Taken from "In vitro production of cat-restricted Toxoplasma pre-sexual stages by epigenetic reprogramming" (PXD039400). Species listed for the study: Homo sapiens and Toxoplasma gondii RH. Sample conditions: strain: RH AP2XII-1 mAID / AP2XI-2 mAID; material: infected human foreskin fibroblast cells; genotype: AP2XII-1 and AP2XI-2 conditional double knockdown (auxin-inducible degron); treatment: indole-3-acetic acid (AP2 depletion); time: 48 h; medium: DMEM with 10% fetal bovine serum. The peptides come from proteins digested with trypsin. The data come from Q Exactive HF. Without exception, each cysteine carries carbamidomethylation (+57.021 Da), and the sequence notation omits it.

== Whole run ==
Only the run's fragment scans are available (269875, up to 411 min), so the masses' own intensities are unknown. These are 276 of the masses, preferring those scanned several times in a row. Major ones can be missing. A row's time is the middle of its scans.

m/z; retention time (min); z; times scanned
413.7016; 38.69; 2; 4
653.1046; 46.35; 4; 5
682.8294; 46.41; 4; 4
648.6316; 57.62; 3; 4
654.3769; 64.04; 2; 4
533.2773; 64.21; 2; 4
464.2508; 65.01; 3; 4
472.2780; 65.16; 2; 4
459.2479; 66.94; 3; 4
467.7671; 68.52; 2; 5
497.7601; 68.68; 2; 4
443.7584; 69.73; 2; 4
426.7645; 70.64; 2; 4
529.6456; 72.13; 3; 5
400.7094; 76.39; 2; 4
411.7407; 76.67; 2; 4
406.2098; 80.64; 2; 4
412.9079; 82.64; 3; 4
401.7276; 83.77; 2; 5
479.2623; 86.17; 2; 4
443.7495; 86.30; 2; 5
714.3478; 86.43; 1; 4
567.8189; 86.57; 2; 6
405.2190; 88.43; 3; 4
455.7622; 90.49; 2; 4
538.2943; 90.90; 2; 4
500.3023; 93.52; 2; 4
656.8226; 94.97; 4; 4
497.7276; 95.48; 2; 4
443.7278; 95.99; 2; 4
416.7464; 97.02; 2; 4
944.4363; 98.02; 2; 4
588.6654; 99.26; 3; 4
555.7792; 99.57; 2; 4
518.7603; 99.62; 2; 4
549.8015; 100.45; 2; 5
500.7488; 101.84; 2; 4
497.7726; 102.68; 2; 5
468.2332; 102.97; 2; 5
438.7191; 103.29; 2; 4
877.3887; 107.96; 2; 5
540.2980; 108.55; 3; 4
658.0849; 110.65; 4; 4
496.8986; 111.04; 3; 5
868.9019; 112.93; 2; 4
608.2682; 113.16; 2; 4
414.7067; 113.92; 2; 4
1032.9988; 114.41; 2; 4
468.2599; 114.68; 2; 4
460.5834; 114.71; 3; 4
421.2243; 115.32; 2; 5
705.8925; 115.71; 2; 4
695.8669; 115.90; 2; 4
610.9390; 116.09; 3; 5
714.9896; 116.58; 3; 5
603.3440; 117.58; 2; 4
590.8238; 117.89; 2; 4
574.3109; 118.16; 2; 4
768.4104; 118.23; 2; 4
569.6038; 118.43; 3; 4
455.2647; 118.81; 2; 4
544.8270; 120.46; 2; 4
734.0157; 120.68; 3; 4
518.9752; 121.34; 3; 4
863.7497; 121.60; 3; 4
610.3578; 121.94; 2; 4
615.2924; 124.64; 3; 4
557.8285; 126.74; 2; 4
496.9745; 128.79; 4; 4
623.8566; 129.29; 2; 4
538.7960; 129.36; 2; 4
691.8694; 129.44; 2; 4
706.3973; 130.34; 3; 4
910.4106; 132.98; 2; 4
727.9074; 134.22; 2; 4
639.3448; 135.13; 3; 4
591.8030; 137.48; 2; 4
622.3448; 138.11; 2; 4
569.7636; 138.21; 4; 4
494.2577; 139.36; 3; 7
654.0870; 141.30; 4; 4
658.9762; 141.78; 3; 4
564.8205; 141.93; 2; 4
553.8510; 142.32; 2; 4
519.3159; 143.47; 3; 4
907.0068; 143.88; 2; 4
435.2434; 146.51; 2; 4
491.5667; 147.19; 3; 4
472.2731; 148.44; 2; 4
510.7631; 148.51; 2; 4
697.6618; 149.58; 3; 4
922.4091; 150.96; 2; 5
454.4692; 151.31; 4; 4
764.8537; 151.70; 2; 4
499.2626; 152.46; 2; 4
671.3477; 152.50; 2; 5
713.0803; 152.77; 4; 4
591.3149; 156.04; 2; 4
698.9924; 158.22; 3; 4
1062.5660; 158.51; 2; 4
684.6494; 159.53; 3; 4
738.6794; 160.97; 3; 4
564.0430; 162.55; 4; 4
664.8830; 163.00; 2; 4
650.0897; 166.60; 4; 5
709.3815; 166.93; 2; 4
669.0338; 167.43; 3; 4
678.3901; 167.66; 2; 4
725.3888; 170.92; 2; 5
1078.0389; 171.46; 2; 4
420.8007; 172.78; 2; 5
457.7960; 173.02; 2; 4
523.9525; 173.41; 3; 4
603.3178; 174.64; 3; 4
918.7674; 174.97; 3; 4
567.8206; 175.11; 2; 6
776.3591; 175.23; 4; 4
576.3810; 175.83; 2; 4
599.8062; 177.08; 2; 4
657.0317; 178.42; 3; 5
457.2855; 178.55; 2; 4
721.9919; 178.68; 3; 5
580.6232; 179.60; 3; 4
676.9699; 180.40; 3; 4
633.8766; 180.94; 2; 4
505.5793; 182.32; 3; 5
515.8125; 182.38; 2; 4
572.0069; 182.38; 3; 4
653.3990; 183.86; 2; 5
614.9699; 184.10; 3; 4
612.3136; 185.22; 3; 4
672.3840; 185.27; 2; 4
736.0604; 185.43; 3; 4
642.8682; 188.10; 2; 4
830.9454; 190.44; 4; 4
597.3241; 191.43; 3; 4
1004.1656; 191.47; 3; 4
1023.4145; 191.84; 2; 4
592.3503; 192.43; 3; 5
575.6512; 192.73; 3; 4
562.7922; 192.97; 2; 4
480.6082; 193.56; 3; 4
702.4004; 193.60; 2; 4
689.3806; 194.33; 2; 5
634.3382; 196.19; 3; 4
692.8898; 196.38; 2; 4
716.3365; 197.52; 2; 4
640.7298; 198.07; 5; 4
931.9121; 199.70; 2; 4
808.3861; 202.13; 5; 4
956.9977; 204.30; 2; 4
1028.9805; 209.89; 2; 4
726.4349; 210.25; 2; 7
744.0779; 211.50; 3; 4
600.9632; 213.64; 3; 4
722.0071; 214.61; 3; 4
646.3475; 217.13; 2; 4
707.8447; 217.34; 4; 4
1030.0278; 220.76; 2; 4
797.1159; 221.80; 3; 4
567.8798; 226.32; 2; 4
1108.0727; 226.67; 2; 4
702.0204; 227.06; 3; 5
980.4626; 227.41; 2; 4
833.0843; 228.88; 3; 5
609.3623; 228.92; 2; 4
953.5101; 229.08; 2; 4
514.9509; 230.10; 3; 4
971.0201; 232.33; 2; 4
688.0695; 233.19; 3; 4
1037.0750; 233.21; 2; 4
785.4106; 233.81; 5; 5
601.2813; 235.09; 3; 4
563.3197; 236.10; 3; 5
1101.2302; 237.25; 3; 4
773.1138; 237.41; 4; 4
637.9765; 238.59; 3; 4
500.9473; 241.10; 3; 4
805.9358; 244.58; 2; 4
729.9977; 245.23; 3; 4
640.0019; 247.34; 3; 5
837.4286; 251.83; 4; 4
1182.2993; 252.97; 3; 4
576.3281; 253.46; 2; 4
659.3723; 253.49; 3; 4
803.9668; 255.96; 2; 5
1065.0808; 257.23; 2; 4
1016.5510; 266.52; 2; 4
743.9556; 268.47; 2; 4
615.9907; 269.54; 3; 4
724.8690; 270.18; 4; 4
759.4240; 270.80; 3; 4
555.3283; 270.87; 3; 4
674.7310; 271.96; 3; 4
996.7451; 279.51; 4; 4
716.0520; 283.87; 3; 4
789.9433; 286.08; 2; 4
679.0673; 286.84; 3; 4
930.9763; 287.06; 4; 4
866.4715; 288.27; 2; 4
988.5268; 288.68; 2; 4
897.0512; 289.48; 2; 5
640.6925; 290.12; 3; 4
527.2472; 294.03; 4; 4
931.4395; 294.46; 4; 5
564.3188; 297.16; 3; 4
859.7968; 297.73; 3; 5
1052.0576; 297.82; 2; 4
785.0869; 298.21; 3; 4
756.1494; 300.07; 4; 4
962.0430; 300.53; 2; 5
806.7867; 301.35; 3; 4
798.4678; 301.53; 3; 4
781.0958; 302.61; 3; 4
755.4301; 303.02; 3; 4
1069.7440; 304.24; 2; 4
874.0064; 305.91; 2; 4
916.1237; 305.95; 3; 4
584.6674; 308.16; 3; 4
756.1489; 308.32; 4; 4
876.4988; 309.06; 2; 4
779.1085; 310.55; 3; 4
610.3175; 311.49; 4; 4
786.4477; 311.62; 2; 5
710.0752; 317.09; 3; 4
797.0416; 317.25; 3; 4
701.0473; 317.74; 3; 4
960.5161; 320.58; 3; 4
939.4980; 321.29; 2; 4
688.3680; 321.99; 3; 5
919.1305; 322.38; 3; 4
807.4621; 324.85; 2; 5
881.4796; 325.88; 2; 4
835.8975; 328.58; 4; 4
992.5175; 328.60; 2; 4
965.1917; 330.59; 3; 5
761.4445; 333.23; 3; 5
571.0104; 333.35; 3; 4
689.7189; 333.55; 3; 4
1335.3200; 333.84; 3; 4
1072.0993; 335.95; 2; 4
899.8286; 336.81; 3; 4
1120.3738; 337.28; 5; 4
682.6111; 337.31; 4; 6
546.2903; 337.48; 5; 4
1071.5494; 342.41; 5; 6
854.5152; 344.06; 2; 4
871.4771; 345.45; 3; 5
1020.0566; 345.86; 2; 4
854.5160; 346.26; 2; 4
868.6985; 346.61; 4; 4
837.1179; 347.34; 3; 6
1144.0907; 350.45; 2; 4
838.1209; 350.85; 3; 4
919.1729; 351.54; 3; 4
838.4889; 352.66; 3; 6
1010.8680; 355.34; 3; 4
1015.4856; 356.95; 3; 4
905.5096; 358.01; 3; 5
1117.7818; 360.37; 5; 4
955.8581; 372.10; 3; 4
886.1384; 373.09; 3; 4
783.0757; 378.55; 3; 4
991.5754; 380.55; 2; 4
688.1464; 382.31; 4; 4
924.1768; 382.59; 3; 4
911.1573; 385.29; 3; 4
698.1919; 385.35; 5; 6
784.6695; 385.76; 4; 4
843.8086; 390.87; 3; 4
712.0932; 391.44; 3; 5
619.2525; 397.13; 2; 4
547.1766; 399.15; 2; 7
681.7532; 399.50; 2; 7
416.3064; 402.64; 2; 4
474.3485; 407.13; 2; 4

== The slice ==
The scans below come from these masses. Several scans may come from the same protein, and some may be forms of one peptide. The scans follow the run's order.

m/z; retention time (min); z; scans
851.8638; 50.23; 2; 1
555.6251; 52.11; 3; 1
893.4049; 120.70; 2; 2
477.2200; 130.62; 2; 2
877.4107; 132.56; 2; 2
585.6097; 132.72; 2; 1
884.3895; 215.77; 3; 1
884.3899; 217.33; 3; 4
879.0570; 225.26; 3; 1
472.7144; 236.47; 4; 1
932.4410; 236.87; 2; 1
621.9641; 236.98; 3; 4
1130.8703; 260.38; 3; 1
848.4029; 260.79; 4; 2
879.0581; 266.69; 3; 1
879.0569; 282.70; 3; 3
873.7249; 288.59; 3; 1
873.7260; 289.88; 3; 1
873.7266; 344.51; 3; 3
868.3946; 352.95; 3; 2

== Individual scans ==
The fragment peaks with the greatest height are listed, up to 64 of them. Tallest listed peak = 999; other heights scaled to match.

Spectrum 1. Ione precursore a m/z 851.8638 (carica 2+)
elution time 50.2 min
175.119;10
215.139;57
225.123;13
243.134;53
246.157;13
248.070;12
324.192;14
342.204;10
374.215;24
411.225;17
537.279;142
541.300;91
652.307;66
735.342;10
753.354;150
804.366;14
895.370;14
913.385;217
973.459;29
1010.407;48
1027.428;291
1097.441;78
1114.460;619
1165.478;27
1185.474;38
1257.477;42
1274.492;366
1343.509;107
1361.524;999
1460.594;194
Ions assigned:
m/z 1361.524: y11
m/z 1114.460: y9
m/z 1274.492: y10
m/z 1027.428: y8
m/z 913.385: y7
m/z 1460.594: y12
m/z 753.354: y6
m/z 537.279: y4
m/z 1343.509: y11-H2O
m/z 1097.441: y9-NH3
m/z 652.307: y5
m/z 215.139: a2
m/z 243.134: b2
m/z 1010.407: y8-NH3
m/z 374.215: y3
m/z 411.225: b4-H2O
m/z 324.192: b3-H2O
m/z 895.370: y7-H2O
m/z 225.123: b2-H2O
m/z 246.157: y2
m/z 248.070: SC internal
m/z 735.342: y6-H2O
m/z 342.204: b3
m/z 175.119: y1
Shortlist:
  ELVSCSNCTDYQAR - 0.99
Protein: serine--tRNA ligase (BN1205_000670, B6KHT7, Toxoplasma gondii)

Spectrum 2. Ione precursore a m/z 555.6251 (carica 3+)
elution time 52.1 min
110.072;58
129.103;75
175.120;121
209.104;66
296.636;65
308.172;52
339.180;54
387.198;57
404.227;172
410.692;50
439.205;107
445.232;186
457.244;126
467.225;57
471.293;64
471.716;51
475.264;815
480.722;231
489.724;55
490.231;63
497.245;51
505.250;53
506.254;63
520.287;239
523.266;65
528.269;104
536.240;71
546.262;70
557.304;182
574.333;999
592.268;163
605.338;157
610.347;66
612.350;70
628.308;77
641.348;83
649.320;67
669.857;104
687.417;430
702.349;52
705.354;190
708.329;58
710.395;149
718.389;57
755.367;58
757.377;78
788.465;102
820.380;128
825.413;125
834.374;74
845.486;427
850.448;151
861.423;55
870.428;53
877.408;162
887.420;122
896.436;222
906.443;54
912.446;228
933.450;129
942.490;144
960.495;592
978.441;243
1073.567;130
Ions assigned:
m/z 574.333: y5
m/z 475.264: y4
m/z 687.417: y6
m/z 845.486: y8
m/z 978.441: b9
m/z 480.722: b9-H2O++
m/z 705.354: b6
m/z 445.232: b4
m/z 557.304: y5-NH3
m/z 404.227: y3
m/z 592.268: b5
m/z 877.408: b8
m/z 820.380: b7
m/z 175.120: y1
m/z 439.205: b8++
m/z 528.269: b5-CH4SO
m/z 788.465: y7
m/z 209.104: b2
m/z 296.636: b5++
m/z 110.072: Imm-H
m/z 387.198: y3-NH3
m/z 489.724: b9++
m/z 308.172: b3
m/z 410.692: b7++
Shortlist:
  AHVHM[+15.9949]LN[+0.9840]GTLVATQR - 0.99
Protein: serine--tRNA ligase (BN1205_000670, B6KHT7, Toxoplasma gondii)

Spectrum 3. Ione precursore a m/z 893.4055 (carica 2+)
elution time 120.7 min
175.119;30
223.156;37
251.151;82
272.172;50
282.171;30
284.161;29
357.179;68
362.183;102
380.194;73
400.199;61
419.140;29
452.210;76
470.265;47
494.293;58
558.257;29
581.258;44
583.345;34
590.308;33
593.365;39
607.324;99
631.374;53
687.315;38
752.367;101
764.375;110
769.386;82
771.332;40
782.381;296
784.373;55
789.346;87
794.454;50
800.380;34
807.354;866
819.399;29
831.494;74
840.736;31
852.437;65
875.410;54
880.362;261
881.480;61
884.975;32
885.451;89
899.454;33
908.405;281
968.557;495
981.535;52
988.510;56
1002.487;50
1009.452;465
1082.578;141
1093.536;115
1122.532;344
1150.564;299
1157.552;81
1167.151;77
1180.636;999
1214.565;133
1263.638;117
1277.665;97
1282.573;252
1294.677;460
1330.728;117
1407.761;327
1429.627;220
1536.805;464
Ions assigned:
m/z 807.354: y6
m/z 1009.452: y8
m/z 1122.532: y9
m/z 908.405: y7
m/z 1282.573: y10
m/z 1429.627: y11
m/z 789.346: y6-H2O
m/z 452.210: y3
m/z 357.179: b3
m/z 581.258: y4
Shortlist:
  VEQFCITTPEESW[+31.9898]K - 0.85
Protein: serine--tRNA ligase (BN1205_000670, B6KHT7, Toxoplasma gondii)

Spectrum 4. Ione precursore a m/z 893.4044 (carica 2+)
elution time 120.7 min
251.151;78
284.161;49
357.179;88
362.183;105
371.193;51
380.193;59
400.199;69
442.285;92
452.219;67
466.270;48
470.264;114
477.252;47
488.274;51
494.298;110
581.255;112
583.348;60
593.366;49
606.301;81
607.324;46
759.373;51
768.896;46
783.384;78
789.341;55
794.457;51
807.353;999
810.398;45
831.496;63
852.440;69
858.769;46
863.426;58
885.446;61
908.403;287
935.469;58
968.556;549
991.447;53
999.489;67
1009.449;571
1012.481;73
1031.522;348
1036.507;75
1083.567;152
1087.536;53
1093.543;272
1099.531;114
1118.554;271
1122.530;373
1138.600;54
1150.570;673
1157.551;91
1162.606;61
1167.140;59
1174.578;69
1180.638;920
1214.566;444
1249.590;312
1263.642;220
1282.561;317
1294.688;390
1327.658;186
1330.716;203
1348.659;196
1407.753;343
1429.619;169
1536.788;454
The same precursor as scan 3 and at about the same time. The peaks in common include that scan's y3, y4, y6, y7, y8, y9, y10 and y11.
Ions assigned:
m/z 807.353: y6
m/z 1009.449: y8
m/z 1122.530: y9
m/z 1282.561: y10
m/z 908.403: y7
m/z 1429.619: y11
m/z 581.255: y4
m/z 357.179: b3
m/z 452.219: y3
m/z 789.341: y6-H2O
m/z 991.447: y8-H2O
Shortlist:
  VEQFCITTPEESW[+31.9898]K - 0.85
Protein: serine--tRNA ligase (BN1205_000670, B6KHT7, Toxoplasma gondii)

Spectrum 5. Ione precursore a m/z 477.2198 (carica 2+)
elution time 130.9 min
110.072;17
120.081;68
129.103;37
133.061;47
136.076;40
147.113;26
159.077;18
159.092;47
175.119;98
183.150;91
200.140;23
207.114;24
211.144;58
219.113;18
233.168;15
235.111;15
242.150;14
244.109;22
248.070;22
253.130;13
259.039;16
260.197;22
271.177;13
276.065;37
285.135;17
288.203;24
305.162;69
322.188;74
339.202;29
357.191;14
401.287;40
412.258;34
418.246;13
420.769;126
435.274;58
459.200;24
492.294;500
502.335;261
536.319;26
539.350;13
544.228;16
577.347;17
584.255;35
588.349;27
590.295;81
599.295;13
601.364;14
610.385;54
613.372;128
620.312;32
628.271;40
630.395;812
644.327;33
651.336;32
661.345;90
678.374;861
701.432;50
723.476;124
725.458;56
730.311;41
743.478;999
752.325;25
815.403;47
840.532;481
Ions assigned:
m/z 678.374: y5
m/z 492.294: y4
m/z 175.119: y1
m/z 661.345: y5-NH3
m/z 322.188: y2
m/z 305.162: y2-NH3
m/z 120.081: Imm-F
m/z 435.274: y3
m/z 159.092: Imm-W
m/z 276.065: b2
m/z 248.070: a2
m/z 357.191: WGI internal
m/z 418.246: y3-NH3
Shortlist:
  DCWGIFR - 0.99
Protein: serine--tRNA ligase (BN1205_000670, B6KHT7, Toxoplasma gondii)
Probable second peptide in the scan: LPLQTILR, charge 2, m/z 477.31; its peaks: b2 211.144, y2 288.203, y3 401.287, y4 502.335, y5 630.395, y6 743.478, y7 840.532

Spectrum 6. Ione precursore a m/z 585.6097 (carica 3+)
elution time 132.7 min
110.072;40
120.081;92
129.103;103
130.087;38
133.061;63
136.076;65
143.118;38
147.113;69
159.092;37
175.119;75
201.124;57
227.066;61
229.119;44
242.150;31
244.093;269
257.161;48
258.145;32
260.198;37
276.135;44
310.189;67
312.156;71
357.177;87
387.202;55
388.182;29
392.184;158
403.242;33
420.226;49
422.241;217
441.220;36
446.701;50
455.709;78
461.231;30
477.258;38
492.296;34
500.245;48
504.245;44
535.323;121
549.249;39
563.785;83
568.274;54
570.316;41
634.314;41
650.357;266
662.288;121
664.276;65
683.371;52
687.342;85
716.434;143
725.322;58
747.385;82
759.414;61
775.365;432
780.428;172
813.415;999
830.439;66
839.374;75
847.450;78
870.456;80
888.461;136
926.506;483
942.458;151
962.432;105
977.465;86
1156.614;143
Ions assigned:
m/z 775.365: y6
m/z 962.432: b8-NH3
m/z 129.103: y1-H2O
m/z 120.081: Imm-F
m/z 357.177: b3
m/z 977.465: y8
m/z 147.113: y1
m/z 664.276: b5
m/z 201.124: a2
m/z 420.226: y3
m/z 229.119: b2
m/z 504.245: b4
m/z 130.087: y1-NH3
m/z 159.092: Imm-W
m/z 388.182: y6++
Shortlist:
  VEQFCITTPEESWK picked at isotope +1 - 0.99
Protein: serine--tRNA ligase (BN1205_000670, B6KHT7, Toxoplasma gondii)

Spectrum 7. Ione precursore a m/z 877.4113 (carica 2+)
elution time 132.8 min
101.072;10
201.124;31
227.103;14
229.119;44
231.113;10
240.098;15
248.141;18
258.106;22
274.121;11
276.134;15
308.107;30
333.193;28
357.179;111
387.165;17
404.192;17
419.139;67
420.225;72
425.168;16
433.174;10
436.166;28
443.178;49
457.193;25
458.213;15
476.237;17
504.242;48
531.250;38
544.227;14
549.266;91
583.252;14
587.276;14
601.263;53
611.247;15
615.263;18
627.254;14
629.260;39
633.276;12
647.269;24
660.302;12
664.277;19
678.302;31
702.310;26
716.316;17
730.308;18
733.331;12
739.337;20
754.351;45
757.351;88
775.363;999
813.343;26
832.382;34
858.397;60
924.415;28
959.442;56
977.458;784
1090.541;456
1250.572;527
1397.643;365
Compared with scan 4, the neutral mass is about 31.99 Da lighter. Shared peaks include that scan's b3. Moved by the same mass: that scan's y3 to 420.225, y4 to 549.266, y6 to 775.363, y8 to 977.458, y9 to 1090.541.
Ions assigned:
m/z 775.363: y6
m/z 977.458: y8
m/z 1250.572: y10
m/z 1090.541: y9
m/z 1397.643: y11
m/z 357.179: b3
m/z 549.266: y4
m/z 757.351: y6-H2O
m/z 420.225: y3
m/z 858.397: y7-H2O
m/z 959.442: y8-H2O
m/z 443.178: PEES internal
m/z 504.242: b4
m/z 754.351: y12-H2O++
m/z 229.119: b2
m/z 629.260: PEESW internal
m/z 201.124: a2
m/z 308.107: FC internal
m/z 333.193: y2
m/z 436.166: QFC internal
m/z 457.193: TPEE internal
m/z 258.106: EQ internal
m/z 664.277: b5
m/z 248.141: QF-CO internal
m/z 240.098: EQ-H2O internal
m/z 276.134: QF internal
m/z 227.103: PE internal
m/z 660.302: y5-H2O
m/z 274.121: CI internal
m/z 101.072: Imm-Q
Shortlist:
  VEQFCITTPEESWK - 0.99
Protein: serine--tRNA ligase (BN1205_000670, B6KHT7, Toxoplasma gondii)

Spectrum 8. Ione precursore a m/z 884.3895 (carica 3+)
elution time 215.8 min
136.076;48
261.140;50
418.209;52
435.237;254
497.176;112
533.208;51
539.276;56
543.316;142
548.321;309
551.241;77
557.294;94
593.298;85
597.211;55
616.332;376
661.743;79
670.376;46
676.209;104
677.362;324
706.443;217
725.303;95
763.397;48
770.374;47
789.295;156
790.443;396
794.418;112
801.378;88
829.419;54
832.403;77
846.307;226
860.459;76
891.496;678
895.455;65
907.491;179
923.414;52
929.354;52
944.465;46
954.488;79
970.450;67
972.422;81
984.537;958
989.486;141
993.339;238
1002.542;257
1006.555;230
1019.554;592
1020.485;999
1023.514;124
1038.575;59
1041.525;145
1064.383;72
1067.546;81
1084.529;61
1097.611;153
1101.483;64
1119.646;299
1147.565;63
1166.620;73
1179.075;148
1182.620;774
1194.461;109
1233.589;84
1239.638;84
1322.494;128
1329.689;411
Ions assigned:
m/z 1182.620: y9
m/z 891.496: y7
m/z 1019.554: y8
m/z 1329.689: y10
m/z 790.443: y6
m/z 677.362: y5
m/z 548.321: y4
m/z 1002.542: y8-NH3
m/z 435.237: y3
m/z 993.339: b8
m/z 846.307: b7
m/z 789.295: b6
m/z 1322.494: b11
m/z 497.176: b8++
m/z 676.209: b5
m/z 661.743: b11++
m/z 1064.383: b9
m/z 597.211: b10++
m/z 929.354: b8-CH4SO
m/z 418.209: y3-NH3
m/z 923.414: y15-NH3++
m/z 136.076: Imm-Y
Shortlist:
  MHEDM[+31.9898]IGM[+15.9949]AEEFYQTLELPYR - 0.55
  M[+31.9898]HEDMIGM[+15.9949]AEEFYQTLELPYR - 0.30
These differ only in where the modification sits.
Protein: serine--tRNA ligase (BN1205_000670, B6KHT7, Toxoplasma gondii)

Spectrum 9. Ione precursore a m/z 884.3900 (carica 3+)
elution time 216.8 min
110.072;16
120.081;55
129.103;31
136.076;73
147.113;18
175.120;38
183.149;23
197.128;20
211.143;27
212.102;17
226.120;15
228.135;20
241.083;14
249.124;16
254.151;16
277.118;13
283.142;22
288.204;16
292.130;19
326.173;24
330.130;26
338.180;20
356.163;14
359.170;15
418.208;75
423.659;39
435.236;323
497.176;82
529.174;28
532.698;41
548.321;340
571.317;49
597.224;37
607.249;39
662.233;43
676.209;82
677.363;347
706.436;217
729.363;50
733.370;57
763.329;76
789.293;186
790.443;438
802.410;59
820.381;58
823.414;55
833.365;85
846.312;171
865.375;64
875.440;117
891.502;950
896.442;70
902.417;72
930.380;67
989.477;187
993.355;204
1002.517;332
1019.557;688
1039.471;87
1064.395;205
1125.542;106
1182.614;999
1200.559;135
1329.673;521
Ions assigned:
m/z 1182.614: y9
m/z 891.502: y7
m/z 1019.557: y8
m/z 1329.673: y10
m/z 790.443: y6
m/z 677.363: y5
m/z 548.321: y4
m/z 1002.517: y8-NH3
m/z 435.236: y3
m/z 1064.395: b9
m/z 993.355: b8
m/z 789.293: b6
m/z 846.312: b7
m/z 676.209: b5
m/z 497.176: b8++
m/z 418.208: y3-NH3
m/z 136.076: Imm-Y
m/z 120.081: Imm-F
m/z 532.698: b9++
m/z 423.659: b7++
m/z 175.120: y1
m/z 597.224: b10++
m/z 211.143: LP internal
m/z 330.130: AEE internal
m/z 183.149: LP-CO internal
m/z 338.180: y2
m/z 292.130: YQ internal
m/z 249.124: EF-CO internal
m/z 110.072: Imm-H
m/z 277.118: EF internal
Shortlist:
  MHEDM[+31.9898]IGM[+15.9949]AEEFYQTLELPYR - 0.45
  M[+31.9898]HEDMIGM[+15.9949]AEEFYQTLELPYR - 0.40
These differ only in where the modification sits.
Protein: serine--tRNA ligase (BN1205_000670, B6KHT7, Toxoplasma gondii)

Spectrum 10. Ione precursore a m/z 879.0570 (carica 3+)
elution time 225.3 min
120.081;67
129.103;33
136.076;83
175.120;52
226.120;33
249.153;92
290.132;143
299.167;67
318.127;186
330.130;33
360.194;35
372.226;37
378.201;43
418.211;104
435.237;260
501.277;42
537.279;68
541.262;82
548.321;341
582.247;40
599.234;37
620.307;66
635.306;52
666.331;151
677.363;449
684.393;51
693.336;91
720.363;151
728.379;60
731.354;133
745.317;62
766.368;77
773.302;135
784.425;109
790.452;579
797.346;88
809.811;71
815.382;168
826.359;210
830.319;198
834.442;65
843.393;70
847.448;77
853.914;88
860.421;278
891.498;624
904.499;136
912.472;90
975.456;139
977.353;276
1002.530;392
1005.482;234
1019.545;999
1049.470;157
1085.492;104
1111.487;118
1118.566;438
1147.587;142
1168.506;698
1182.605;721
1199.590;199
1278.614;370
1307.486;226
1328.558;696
Ions assigned:
m/z 1019.545: y8
m/z 1182.605: y9
m/z 891.498: y7
m/z 790.452: y6
m/z 677.363: y5
m/z 1002.530: y8-NH3
m/z 548.321: y4
m/z 977.353: b8
m/z 435.237: y3
m/z 830.319: b7
m/z 773.302: b6
m/z 418.211: y3-NH3
m/z 136.076: Imm-Y
m/z 120.081: Imm-F
m/z 175.120: y1
m/z 501.277: y8-H2O++
m/z 330.130: AEE internal
Shortlist:
  M[+15.9949]HEDMIGM[+15.9949]AEEFYQTLELPYR - 0.55
  MHEDM[+15.9949]IGM[+15.9949]AEEFYQTLELPYR - 0.40
These differ only in where the modification sits.
Protein: serine--tRNA ligase (BN1205_000670, B6KHT7, Toxoplasma gondii)

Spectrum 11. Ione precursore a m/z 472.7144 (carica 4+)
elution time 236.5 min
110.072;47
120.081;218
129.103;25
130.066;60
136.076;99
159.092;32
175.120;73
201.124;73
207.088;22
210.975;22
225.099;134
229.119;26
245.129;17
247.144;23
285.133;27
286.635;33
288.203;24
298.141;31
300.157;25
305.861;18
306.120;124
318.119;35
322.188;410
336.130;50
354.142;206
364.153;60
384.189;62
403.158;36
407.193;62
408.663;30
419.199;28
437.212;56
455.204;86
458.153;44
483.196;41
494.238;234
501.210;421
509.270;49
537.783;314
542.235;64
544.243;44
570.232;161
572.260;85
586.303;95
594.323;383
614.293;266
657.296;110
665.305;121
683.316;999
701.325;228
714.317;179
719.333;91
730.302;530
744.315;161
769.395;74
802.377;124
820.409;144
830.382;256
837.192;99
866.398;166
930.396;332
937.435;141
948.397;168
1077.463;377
Ions assigned:
m/z 322.188: y2
m/z 1077.463: b8
m/z 930.396: b7
m/z 494.238: y4
m/z 120.081: Imm-F
m/z 714.317: y6
m/z 744.315: b6
m/z 657.296: y5
m/z 136.076: Imm-Y
m/z 175.120: y1
m/z 407.193: b3
m/z 364.153: b6-NH3++
m/z 437.212: y3
m/z 159.092: Imm-W
m/z 419.199: y3-H2O
Shortlist:
  KYDLEAWFPGYGDFR and an aluminium ion in place of three protons (+23.958 Da), position not fixed by the fragments - 0.90
Protein: serine--tRNA ligase (BN1205_000670, B6KHT7, Toxoplasma gondii)

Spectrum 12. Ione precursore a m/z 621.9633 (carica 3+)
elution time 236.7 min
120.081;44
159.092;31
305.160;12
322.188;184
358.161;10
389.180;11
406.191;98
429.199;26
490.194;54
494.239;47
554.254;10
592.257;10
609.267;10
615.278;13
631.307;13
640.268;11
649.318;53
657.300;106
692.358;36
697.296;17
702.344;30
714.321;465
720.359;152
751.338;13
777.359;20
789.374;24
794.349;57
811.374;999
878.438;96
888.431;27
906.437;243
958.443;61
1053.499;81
Relative to scan 11, this peptide measures about 23.96 Da lighter. Shared peaks include that scan's y2, y4, y5 and y6. Moved by the same mass: that scan's b6 to 720.359, b7 to 906.437, b8 to 1053.499.
Ions assigned:
m/z 811.374: y7
m/z 714.321: y6
m/z 906.437: b7
m/z 322.188: y2
m/z 720.359: b6
m/z 657.300: y5
m/z 406.191: y7++
m/z 878.438: a7
m/z 1053.499: b8
m/z 958.443: y8
m/z 794.349: y7-NH3
m/z 490.194: PGYGD internal
m/z 649.318: b5
m/z 494.239: y4
m/z 120.081: Imm-F
m/z 692.358: a6
m/z 159.092: Imm-W
m/z 702.344: b6-H2O
m/z 888.431: b7-H2O
m/z 429.199: DLEA internal
m/z 697.296: y6-NH3
m/z 631.307: b5-H2O
m/z 305.160: y2-NH3
m/z 640.268: y5-NH3
m/z 389.180: b3-H2O
m/z 358.161: DLE internal
Shortlist:
  KYDLEAWFPGYGDFR - 0.99
Protein: serine--tRNA ligase (BN1205_000670, B6KHT7, Toxoplasma gondii)

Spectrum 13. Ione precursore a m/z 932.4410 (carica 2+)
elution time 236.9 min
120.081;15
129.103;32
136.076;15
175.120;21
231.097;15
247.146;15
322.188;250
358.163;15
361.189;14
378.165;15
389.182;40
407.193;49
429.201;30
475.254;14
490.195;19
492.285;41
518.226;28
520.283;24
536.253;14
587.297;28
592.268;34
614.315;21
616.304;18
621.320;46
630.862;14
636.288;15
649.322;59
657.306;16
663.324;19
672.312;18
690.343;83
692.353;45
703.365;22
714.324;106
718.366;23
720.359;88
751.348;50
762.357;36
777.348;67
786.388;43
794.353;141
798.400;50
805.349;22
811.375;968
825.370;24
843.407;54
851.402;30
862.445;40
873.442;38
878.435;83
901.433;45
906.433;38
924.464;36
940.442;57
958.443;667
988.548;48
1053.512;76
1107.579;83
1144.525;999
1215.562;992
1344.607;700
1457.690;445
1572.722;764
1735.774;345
Same neutral mass as scan 12, in a different charge state and at about the same time. Shared peaks include that scan's b6, b7, b8, y2, y5, y6, y7 and y8.
Ions assigned:
m/z 1144.525: y9
m/z 1215.562: y10
m/z 811.375: y7
m/z 1572.722: y13
m/z 1344.607: y11
m/z 958.443: y8
m/z 1457.690: y12
m/z 1735.774: y14
m/z 322.188: y2
m/z 794.353: y7-NH3
m/z 714.324: y6
m/z 720.359: b6
m/z 1053.512: b8
m/z 649.322: b5
m/z 940.442: y8-H2O
m/z 407.193: b3
m/z 492.285: a4
m/z 389.182: b3-H2O
m/z 906.433: b7
m/z 429.201: DLEA internal
m/z 520.283: b4
m/z 175.120: y1
m/z 490.195: PGYGD internal
m/z 657.306: y5
m/z 358.163: DLE internal
m/z 136.076: Imm-Y
m/z 120.081: Imm-F
Shortlist:
  KYDLEAWFPGYGDFR - 0.99
Protein: serine--tRNA ligase (BN1205_000670, B6KHT7, Toxoplasma gondii)

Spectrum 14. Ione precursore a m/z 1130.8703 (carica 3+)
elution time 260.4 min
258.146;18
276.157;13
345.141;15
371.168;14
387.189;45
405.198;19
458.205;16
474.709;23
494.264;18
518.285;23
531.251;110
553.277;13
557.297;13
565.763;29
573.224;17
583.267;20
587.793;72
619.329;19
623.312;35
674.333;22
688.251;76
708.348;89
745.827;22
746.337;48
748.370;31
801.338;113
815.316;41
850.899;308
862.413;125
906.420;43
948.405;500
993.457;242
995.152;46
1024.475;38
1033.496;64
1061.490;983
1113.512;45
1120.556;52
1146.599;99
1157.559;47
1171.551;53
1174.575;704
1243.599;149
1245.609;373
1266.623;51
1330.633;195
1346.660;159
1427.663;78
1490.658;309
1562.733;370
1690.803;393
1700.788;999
Ions assigned:
m/z 1700.788: y14
m/z 1061.490: b9
m/z 1174.575: b10
m/z 948.405: b8
m/z 1690.803: b15
m/z 1245.609: b11
m/z 1562.733: b14
m/z 1490.658: y12
m/z 850.899: y14++
m/z 993.457: y8
m/z 1330.633: y11
m/z 1346.660: b12
m/z 1243.599: y10
m/z 862.413: y7
m/z 801.338: b7
m/z 531.251: b9++
m/z 708.348: b13-H2O++
m/z 688.251: b6
m/z 587.793: b10++
m/z 1033.496: a9
m/z 1157.559: b10-NH3
m/z 387.189: y3-H2O
m/z 906.420: y15-NH3++
m/z 623.312: b11++
m/z 748.370: y6
m/z 565.763: y9++
m/z 474.709: b8++
m/z 518.285: y4
m/z 745.827: y12++
m/z 405.198: y3
m/z 619.329: y5
m/z 258.146: y2-H2O
m/z 573.224: b5
m/z 458.205: b4
m/z 345.141: SEQ internal
m/z 276.157: y2
Shortlist:
  DADRDDLFLIATSEQPLCSLHMNETLEEK - 0.99
Protein: serine--tRNA ligase (BN1205_000670, B6KHT7, Toxoplasma gondii)

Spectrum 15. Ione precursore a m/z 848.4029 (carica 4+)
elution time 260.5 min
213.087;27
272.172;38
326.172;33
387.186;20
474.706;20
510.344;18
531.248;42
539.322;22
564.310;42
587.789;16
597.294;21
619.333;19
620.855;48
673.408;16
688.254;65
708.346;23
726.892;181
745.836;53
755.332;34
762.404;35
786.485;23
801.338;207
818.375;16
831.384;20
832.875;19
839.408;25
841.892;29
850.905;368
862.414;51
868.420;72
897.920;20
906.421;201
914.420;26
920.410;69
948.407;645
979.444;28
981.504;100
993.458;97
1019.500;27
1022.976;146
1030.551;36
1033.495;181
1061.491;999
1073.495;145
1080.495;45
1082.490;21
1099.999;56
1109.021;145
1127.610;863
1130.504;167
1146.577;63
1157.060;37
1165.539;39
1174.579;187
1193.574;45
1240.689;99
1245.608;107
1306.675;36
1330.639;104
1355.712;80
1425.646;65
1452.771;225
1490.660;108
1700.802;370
The same neutral mass as scan 14, in a different charge state and at about the same time. Recurring here: scan 14's y5, y7, y8, y11, y12, y12++, y14 and y14++.
Ions assigned:
m/z 1061.491: b9
m/z 948.407: b8
m/z 1700.802: y14
m/z 850.905: y14++
m/z 801.338: b7
m/z 906.421: y15-NH3++
m/z 1174.579: b10
m/z 1033.495: a9
m/z 1130.504: y9
m/z 1022.976: y17++
m/z 1109.021: y19++
m/z 1073.495: y18++
m/z 1490.660: y12
m/z 1245.608: b11
m/z 1330.639: y11
m/z 993.458: y8
m/z 920.410: a8
m/z 688.254: b6
m/z 1146.577: a10
m/z 1099.999: y19-H2O++
m/z 745.836: y12++
m/z 862.414: y7
m/z 531.248: b9++
m/z 1165.539: y20++
m/z 1157.060: y20-NH3++
m/z 841.892: y14-H2O++
m/z 979.444: y16++
m/z 708.346: b13-H2O++
m/z 474.706: b8++
m/z 387.186: y3-H2O
m/z 619.333: y5
m/z 587.789: b10++
Shortlist:
  DADRDDLFLIATSEQPLCSLHMNETLEEK - 0.99
Protein: serine--tRNA ligase (BN1205_000670, B6KHT7, Toxoplasma gondii)

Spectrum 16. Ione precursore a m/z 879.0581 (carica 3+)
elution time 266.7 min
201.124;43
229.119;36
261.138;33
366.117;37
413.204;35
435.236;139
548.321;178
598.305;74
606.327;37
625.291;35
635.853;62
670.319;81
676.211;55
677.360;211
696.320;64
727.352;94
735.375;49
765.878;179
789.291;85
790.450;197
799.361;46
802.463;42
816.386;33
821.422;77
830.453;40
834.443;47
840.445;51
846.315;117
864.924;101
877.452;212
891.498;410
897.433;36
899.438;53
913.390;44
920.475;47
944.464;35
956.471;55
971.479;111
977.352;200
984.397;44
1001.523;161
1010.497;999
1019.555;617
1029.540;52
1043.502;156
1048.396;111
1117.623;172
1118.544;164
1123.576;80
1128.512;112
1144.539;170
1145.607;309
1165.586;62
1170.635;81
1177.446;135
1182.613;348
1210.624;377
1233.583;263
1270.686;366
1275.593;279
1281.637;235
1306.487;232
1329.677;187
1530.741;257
Ions assigned:
m/z 1019.555: y8
m/z 891.498: y7
m/z 1182.613: y9
m/z 1306.487: b11
m/z 677.360: y5
m/z 977.352: b8
m/z 790.450: y6
m/z 1329.677: y10
m/z 548.321: y4
m/z 435.236: y3
m/z 1177.446: b10
m/z 846.315: b7
m/z 971.479: y16-H2O++
m/z 1048.396: b9
m/z 789.291: b6
m/z 1165.586: y9-NH3
m/z 676.211: b5
m/z 984.397: b9-CH4SO
Shortlist:
  M[+15.9949]HEDM[+15.9949]IGMAEEFYQTLELPYR - 0.99
Protein: serine--tRNA ligase (BN1205_000670, B6KHT7, Toxoplasma gondii)

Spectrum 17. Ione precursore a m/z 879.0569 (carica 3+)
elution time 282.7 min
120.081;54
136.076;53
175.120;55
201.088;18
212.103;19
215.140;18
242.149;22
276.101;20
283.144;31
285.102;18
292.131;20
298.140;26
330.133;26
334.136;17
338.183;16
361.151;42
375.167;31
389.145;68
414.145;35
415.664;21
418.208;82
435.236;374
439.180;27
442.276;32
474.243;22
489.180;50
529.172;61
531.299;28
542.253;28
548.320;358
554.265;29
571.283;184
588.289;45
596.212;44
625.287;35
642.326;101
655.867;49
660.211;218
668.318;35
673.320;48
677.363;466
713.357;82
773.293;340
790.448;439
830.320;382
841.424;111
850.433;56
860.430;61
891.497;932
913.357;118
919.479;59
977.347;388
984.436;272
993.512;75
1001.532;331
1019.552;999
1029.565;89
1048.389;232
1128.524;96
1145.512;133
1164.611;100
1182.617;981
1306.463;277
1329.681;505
The same precursor as scan 16, but 16 min later. A modification may sit on another residue here, which would move the fragments between the two sites. Recurring here: scan 16's y3, y4, y5, y6, y7, y8, y9 and y10.
Ions assigned:
m/z 1019.552: y8
m/z 1182.617: y9
m/z 891.497: y7
m/z 1329.681: y10
m/z 677.363: y5
m/z 790.448: y6
m/z 977.347: b8
m/z 830.320: b7
m/z 435.236: y3
m/z 548.320: y4
m/z 773.293: b6
m/z 1001.532: y8-H2O
m/z 1306.463: b11
m/z 1048.389: b9
m/z 660.211: b5
m/z 913.357: b8-CH4SO
m/z 1164.611: y9-H2O
m/z 418.208: y3-NH3
m/z 529.172: b4
m/z 175.120: y1
m/z 120.081: Imm-F
m/z 136.076: Imm-Y
m/z 489.180: b8++
m/z 596.212: b5-CH4SO
m/z 414.145: b3
m/z 531.299: y4-NH3
m/z 330.133: AEE internal
m/z 415.664: b7++
m/z 276.101: GM[+15.9949]A internal
m/z 292.131: YQ internal
m/z 285.102: b2
m/z 201.088: AE internal
m/z 215.140: TL internal
m/z 338.183: y2
Shortlist:
  M[+15.9949]HEDMIGM[+15.9949]AEEFYQTLELPYR - 0.99
Protein: serine--tRNA ligase (BN1205_000670, B6KHT7, Toxoplasma gondii)

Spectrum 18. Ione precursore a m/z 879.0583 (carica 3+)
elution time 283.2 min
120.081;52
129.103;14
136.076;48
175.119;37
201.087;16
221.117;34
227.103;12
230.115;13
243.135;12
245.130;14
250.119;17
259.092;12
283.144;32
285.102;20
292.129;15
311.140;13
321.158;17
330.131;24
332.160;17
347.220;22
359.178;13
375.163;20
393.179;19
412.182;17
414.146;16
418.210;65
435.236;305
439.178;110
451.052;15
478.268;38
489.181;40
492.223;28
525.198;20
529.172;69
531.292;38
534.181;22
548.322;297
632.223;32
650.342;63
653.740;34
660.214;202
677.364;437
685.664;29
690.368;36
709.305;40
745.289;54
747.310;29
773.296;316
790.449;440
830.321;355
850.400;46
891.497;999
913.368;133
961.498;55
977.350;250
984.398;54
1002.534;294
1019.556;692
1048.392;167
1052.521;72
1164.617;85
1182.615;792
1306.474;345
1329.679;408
Same precursor as scan 16, but 17 min later. A modification may sit on another residue here, which would move the fragments between the two sites. Shared peaks include that scan's y3, y4, y5, y6, y7, y8, y9 and y10.
Ions assigned:
m/z 891.497: y7
m/z 1182.615: y9
m/z 1019.556: y8
m/z 790.449: y6
m/z 677.364: y5
m/z 1329.679: y10
m/z 830.321: b7
m/z 1306.474: b11
m/z 773.296: b6
m/z 435.236: y3
m/z 548.322: y4
m/z 1002.534: y8-NH3
m/z 977.350: b8
m/z 660.214: b5
m/z 1048.392: b9
m/z 1164.617: y9-H2O
m/z 529.172: b4
m/z 418.210: y3-NH3
m/z 984.398: b9-CH4SO
m/z 120.081: Imm-F
m/z 136.076: Imm-Y
m/z 489.181: b8++
m/z 531.292: y4-NH3
m/z 175.119: y1
m/z 653.740: b11++
m/z 283.144: FY-CO internal
m/z 330.131: AEE internal
m/z 285.102: b2
m/z 393.179: YQT internal
m/z 321.158: y2-NH3
m/z 201.087: AE internal
m/z 414.146: b3
m/z 292.129: YQ internal
m/z 230.115: QT internal
m/z 311.140: FY internal
m/z 259.092: EE internal
m/z 243.135: LE internal
Shortlist:
  M[+15.9949]HEDMIGM[+15.9949]AEEFYQTLELPYR - 0.99
Protein: serine--tRNA ligase (BN1205_000670, B6KHT7, Toxoplasma gondii)

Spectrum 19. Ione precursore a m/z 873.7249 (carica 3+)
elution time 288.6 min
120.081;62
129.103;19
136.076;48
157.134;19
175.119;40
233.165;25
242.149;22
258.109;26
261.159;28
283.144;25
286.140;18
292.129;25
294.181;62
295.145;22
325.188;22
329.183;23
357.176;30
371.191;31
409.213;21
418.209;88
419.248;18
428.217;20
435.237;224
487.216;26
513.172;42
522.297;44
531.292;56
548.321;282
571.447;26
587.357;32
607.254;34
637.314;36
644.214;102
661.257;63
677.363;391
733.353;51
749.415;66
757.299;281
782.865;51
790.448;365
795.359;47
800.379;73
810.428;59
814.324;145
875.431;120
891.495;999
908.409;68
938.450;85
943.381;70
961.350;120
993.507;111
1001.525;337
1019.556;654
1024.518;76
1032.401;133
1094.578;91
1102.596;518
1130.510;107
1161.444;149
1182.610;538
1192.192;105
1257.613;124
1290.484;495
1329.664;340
Against scan 17, the neutral mass is about 16.00 Da lighter. Shared peaks include scan 17's y3, y4, y5, y6, y7, y8, y9 and y10. Moved by the same mass: scan 17's b4 to 513.172, b5 to 644.214, b6 to 757.299, b7 to 814.324, b8 to 961.350.
Ions assigned:
m/z 891.495: y7
m/z 1019.556: y8
m/z 1182.610: y9
m/z 1290.484: b11
m/z 677.363: y5
m/z 790.448: y6
m/z 1329.664: y10
m/z 1001.525: y8-H2O
m/z 548.321: y4
m/z 757.299: b6
m/z 435.237: y3
m/z 1161.444: b10
m/z 814.324: b7
m/z 1032.401: b9
m/z 961.350: b8
m/z 644.214: b5
m/z 418.209: y3-NH3
m/z 120.081: Imm-F
m/z 531.292: y4-NH3
m/z 136.076: Imm-Y
m/z 513.172: b4
m/z 175.119: y1
m/z 292.129: YQ internal
Shortlist:
  MHEDMIGM[+15.9949]AEEFYQTLELPYR - 0.99
Protein: serine--tRNA ligase (BN1205_000670, B6KHT7, Toxoplasma gondii)

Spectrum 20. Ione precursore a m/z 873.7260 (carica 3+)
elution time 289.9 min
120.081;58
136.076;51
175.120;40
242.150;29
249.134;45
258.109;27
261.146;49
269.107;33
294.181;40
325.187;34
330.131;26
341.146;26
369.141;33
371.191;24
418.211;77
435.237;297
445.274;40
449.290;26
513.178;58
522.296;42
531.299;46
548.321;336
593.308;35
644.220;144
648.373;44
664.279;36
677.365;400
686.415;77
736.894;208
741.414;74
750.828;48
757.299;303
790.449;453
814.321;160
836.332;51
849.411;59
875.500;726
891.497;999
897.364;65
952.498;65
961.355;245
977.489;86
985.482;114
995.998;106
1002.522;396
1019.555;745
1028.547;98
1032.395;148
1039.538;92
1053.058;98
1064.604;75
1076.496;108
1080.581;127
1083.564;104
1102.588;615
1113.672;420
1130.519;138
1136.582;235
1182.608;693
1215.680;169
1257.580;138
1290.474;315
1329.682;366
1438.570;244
The same precursor as scan 19. The peaks in common include that scan's y3, y4, y5, y6, y7, y8, y9 and y10.
Ions assigned:
m/z 891.497: y7
m/z 1019.555: y8
m/z 1182.608: y9
m/z 790.449: y6
m/z 677.365: y5
m/z 1002.522: y8-NH3
m/z 1329.682: y10
m/z 548.321: y4
m/z 1290.474: b11
m/z 757.299: b6
m/z 435.237: y3
m/z 961.355: b8
m/z 814.321: b7
m/z 1032.395: b9
m/z 644.220: b5
m/z 418.211: y3-NH3
m/z 897.364: b8-CH4SO
m/z 120.081: Imm-F
m/z 513.178: b4
m/z 136.076: Imm-Y
m/z 531.299: y4-NH3
m/z 175.120: y1
m/z 269.107: b2
m/z 330.131: AEE internal
Shortlist:
  MHEDMIGM[+15.9949]AEEFYQTLELPYR - 0.99
Protein: serine--tRNA ligase (BN1205_000670, B6KHT7, Toxoplasma gondii)

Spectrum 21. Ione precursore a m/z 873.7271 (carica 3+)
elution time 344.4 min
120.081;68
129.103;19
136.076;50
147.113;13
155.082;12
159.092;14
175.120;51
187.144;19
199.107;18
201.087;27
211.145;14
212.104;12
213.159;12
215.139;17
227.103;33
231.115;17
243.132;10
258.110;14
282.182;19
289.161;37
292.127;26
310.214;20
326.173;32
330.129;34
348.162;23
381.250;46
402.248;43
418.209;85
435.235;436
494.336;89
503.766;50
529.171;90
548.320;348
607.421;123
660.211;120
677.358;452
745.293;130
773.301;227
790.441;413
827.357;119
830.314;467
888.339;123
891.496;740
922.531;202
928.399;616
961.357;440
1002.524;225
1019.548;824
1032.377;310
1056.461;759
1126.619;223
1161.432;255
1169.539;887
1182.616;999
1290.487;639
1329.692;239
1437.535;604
Same precursor as scan 20, but 55 min later. A modification may sit on another residue here, which would move the fragments between the two sites. Shared peaks include scan 20's y3, y4, y5, y6, y7, y8, y9 and y10.
Ions assigned:
m/z 1182.616: y9
m/z 1019.548: y8
m/z 891.496: y7
m/z 1290.487: b11
m/z 1437.535: b12
m/z 830.314: b7
m/z 677.358: y5
m/z 961.357: b8
m/z 435.235: y3
m/z 790.441: y6
m/z 548.320: y4
m/z 1032.377: b9
m/z 1161.432: b10
m/z 1329.692: y10
m/z 773.301: b6
m/z 1002.524: y8-NH3
m/z 660.211: b5
m/z 529.171: b4
m/z 418.209: y3-NH3
m/z 120.081: Imm-F
m/z 175.120: y1
m/z 136.076: Imm-Y
m/z 330.129: AEE internal
m/z 201.087: AE internal
m/z 292.127: YQ internal
m/z 187.144: TL-CO internal
m/z 215.139: TL internal
m/z 211.145: LP internal
m/z 243.132: LE internal
Shortlist:
  M[+15.9949]HEDMIGMAEEFYQTLELPYR - 0.95
  MHEDM[+15.9949]IGMAEEFYQTLELPYR - 0.05
These differ only in where the modification sits.
Protein: serine--tRNA ligase (BN1205_000670, B6KHT7, Toxoplasma gondii)

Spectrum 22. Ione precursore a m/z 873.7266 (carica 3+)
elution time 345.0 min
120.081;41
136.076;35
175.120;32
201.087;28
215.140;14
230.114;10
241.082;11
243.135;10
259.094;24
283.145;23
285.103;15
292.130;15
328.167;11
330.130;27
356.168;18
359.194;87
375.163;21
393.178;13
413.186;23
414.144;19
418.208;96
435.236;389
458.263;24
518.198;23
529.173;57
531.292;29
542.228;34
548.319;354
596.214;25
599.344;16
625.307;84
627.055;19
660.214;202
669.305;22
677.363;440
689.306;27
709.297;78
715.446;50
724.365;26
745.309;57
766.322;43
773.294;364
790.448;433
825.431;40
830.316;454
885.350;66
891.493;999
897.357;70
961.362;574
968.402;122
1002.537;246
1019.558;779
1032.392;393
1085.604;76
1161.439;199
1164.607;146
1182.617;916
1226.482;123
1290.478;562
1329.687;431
Same precursor as scan 21. Shared peaks include scan 21's y3, y4, y5, y6, y7, y8, y9 and y10.
Ions assigned:
m/z 891.493: y7
m/z 1182.617: y9
m/z 1019.558: y8
m/z 961.362: b8
m/z 1290.478: b11
m/z 830.316: b7
m/z 677.363: y5
m/z 790.448: y6
m/z 1329.687: y10
m/z 1032.392: b9
m/z 435.236: y3
m/z 773.294: b6
m/z 548.319: y4
m/z 1002.537: y8-NH3
m/z 660.214: b5
m/z 1161.439: b10
m/z 1164.607: y9-H2O
m/z 1226.482: b11-CH4SO
m/z 968.402: b9-CH4SO
m/z 418.208: y3-NH3
m/z 709.297: b6-CH4SO
m/z 897.357: b8-CH4SO
m/z 529.173: b4
m/z 766.322: b7-CH4SO
m/z 120.081: Imm-F
m/z 136.076: Imm-Y
m/z 175.120: y1
m/z 531.292: y4-NH3
m/z 201.087: AE internal
m/z 330.130: AEE internal
m/z 596.214: b5-CH4SO
m/z 259.094: EE internal
m/z 414.144: b3
m/z 292.130: YQ internal
m/z 285.103: b2
m/z 215.140: TL internal
m/z 393.178: YQT internal
m/z 241.082: EE-H2O internal
m/z 230.114: QT internal
m/z 243.135: LE internal
Shortlist:
  M[+15.9949]HEDMIGMAEEFYQTLELPYR - 0.99
Protein: serine--tRNA ligase (BN1205_000670, B6KHT7, Toxoplasma gondii)

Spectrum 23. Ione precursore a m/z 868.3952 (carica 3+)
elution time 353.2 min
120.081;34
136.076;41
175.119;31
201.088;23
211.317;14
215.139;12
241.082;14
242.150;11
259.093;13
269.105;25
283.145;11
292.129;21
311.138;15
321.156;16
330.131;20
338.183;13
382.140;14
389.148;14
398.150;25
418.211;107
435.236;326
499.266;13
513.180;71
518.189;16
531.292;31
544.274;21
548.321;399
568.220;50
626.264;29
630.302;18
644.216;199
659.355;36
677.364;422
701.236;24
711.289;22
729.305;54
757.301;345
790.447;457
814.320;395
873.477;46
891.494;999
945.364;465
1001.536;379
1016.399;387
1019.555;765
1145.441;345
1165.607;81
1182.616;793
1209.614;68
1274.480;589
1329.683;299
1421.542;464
Against scan 19, this peptide measures about 15.99 Da lighter. Recurring here: scan 19's y3, y4, y5, y6, y7, y8, y9 and y10. Shifted by that mass: scan 19's b8 to 945.364, b9 to 1016.399, b10 to 1145.441, b11 to 1274.480.
Ions assigned:
m/z 891.494: y7
m/z 1182.616: y9
m/z 1019.555: y8
m/z 1274.480: b11
m/z 945.364: b8
m/z 1421.542: b12
m/z 790.447: y6
m/z 677.364: y5
m/z 548.321: y4
m/z 814.320: b7
m/z 1016.399: b9
m/z 1001.536: y8-H2O
m/z 757.301: b6
m/z 1145.441: b10
m/z 435.236: y3
m/z 1329.683: y10
m/z 644.216: b5
m/z 418.211: y3-NH3
m/z 513.180: b4
m/z 729.305: a6
m/z 873.477: y7-H2O
m/z 136.076: Imm-Y
m/z 659.355: y5-H2O
m/z 120.081: Imm-F
m/z 175.119: y1
m/z 531.292: y4-NH3
m/z 269.105: b2
m/z 398.150: b3
m/z 201.088: AE internal
m/z 292.129: YQ internal
m/z 330.131: AEE internal
m/z 321.156: y2-NH3
m/z 311.138: FY internal
m/z 389.148: GMAE internal
m/z 241.082: EE-H2O internal
m/z 259.093: EE internal
m/z 338.183: y2
m/z 215.139: TL internal
m/z 283.145: FY-CO internal
Shortlist:
  MHEDMIGMAEEFYQTLELPYR - 0.99
Protein: serine--tRNA ligase (BN1205_000670, B6KHT7, Toxoplasma gondii)

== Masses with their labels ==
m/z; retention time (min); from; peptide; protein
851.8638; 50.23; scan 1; ELVSCSNCTDYQAR; serine--tRNA ligase (B6KHT7)
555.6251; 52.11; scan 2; AHVHM[+15.9949]LN[+0.9840]GTLVATQR; serine--tRNA ligase (B6KHT7)
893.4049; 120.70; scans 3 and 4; VEQFCITTPEESW[+31.9898]K; serine--tRNA ligase (B6KHT7)
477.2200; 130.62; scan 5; DCWGIFR; serine--tRNA ligase (B6KHT7)
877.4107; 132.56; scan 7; VEQFCITTPEESWK; serine--tRNA ligase (B6KHT7)
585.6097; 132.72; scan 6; VEQFCITTPEESWK picked at isotope +1; serine--tRNA ligase (B6KHT7)
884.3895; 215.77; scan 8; MHEDM[+31.9898]IGM[+15.9949]AEEFYQTLELPYR (site uncertain); serine--tRNA ligase (B6KHT7)
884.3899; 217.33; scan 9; MHEDM[+31.9898]IGM[+15.9949]AEEFYQTLELPYR (site uncertain); serine--tRNA ligase (B6KHT7)
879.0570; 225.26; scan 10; M[+15.9949]HEDMIGM[+15.9949]AEEFYQTLELPYR (site uncertain); serine--tRNA ligase (B6KHT7)
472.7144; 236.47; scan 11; KYDLEAWFPGYGDFR + an aluminium ion in place of three protons (+23.958 Da) (site open); serine--tRNA ligase (B6KHT7)
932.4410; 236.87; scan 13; KYDLEAWFPGYGDFR; serine--tRNA ligase (B6KHT7)
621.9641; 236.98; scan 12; KYDLEAWFPGYGDFR; serine--tRNA ligase (B6KHT7)
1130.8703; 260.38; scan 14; DADRDDLFLIATSEQPLCSLHMNETLEEK; serine--tRNA ligase (B6KHT7)
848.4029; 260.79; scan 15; DADRDDLFLIATSEQPLCSLHMNETLEEK; serine--tRNA ligase (B6KHT7)
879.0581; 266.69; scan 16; M[+15.9949]HEDM[+15.9949]IGMAEEFYQTLELPYR; serine--tRNA ligase (B6KHT7)
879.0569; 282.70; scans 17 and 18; M[+15.9949]HEDMIGM[+15.9949]AEEFYQTLELPYR; serine--tRNA ligase (B6KHT7)
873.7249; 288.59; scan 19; MHEDMIGM[+15.9949]AEEFYQTLELPYR; serine--tRNA ligase (B6KHT7)
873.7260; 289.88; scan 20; MHEDMIGM[+15.9949]AEEFYQTLELPYR; serine--tRNA ligase (B6KHT7)
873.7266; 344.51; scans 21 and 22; M[+15.9949]HEDMIGMAEEFYQTLELPYR; serine--tRNA ligase (B6KHT7)
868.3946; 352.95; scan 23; MHEDMIGMAEEFYQTLELPYR; serine--tRNA ligase (B6KHT7)

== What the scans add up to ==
- Scans 1, 2, 3, 4, 5, 6, 7, 8, 9, 10, 11, 12, 13, 14, 15, 16, 17, 18, 19, 20, 21, 22 and 23: 7 peptides of serine--tRNA ligase (BN1205_000670, B6KHT7, Toxoplasma gondii). These scans cover residues 258-286, 309-315, 322-356, 372-400 and 422-436 of its 482 residues.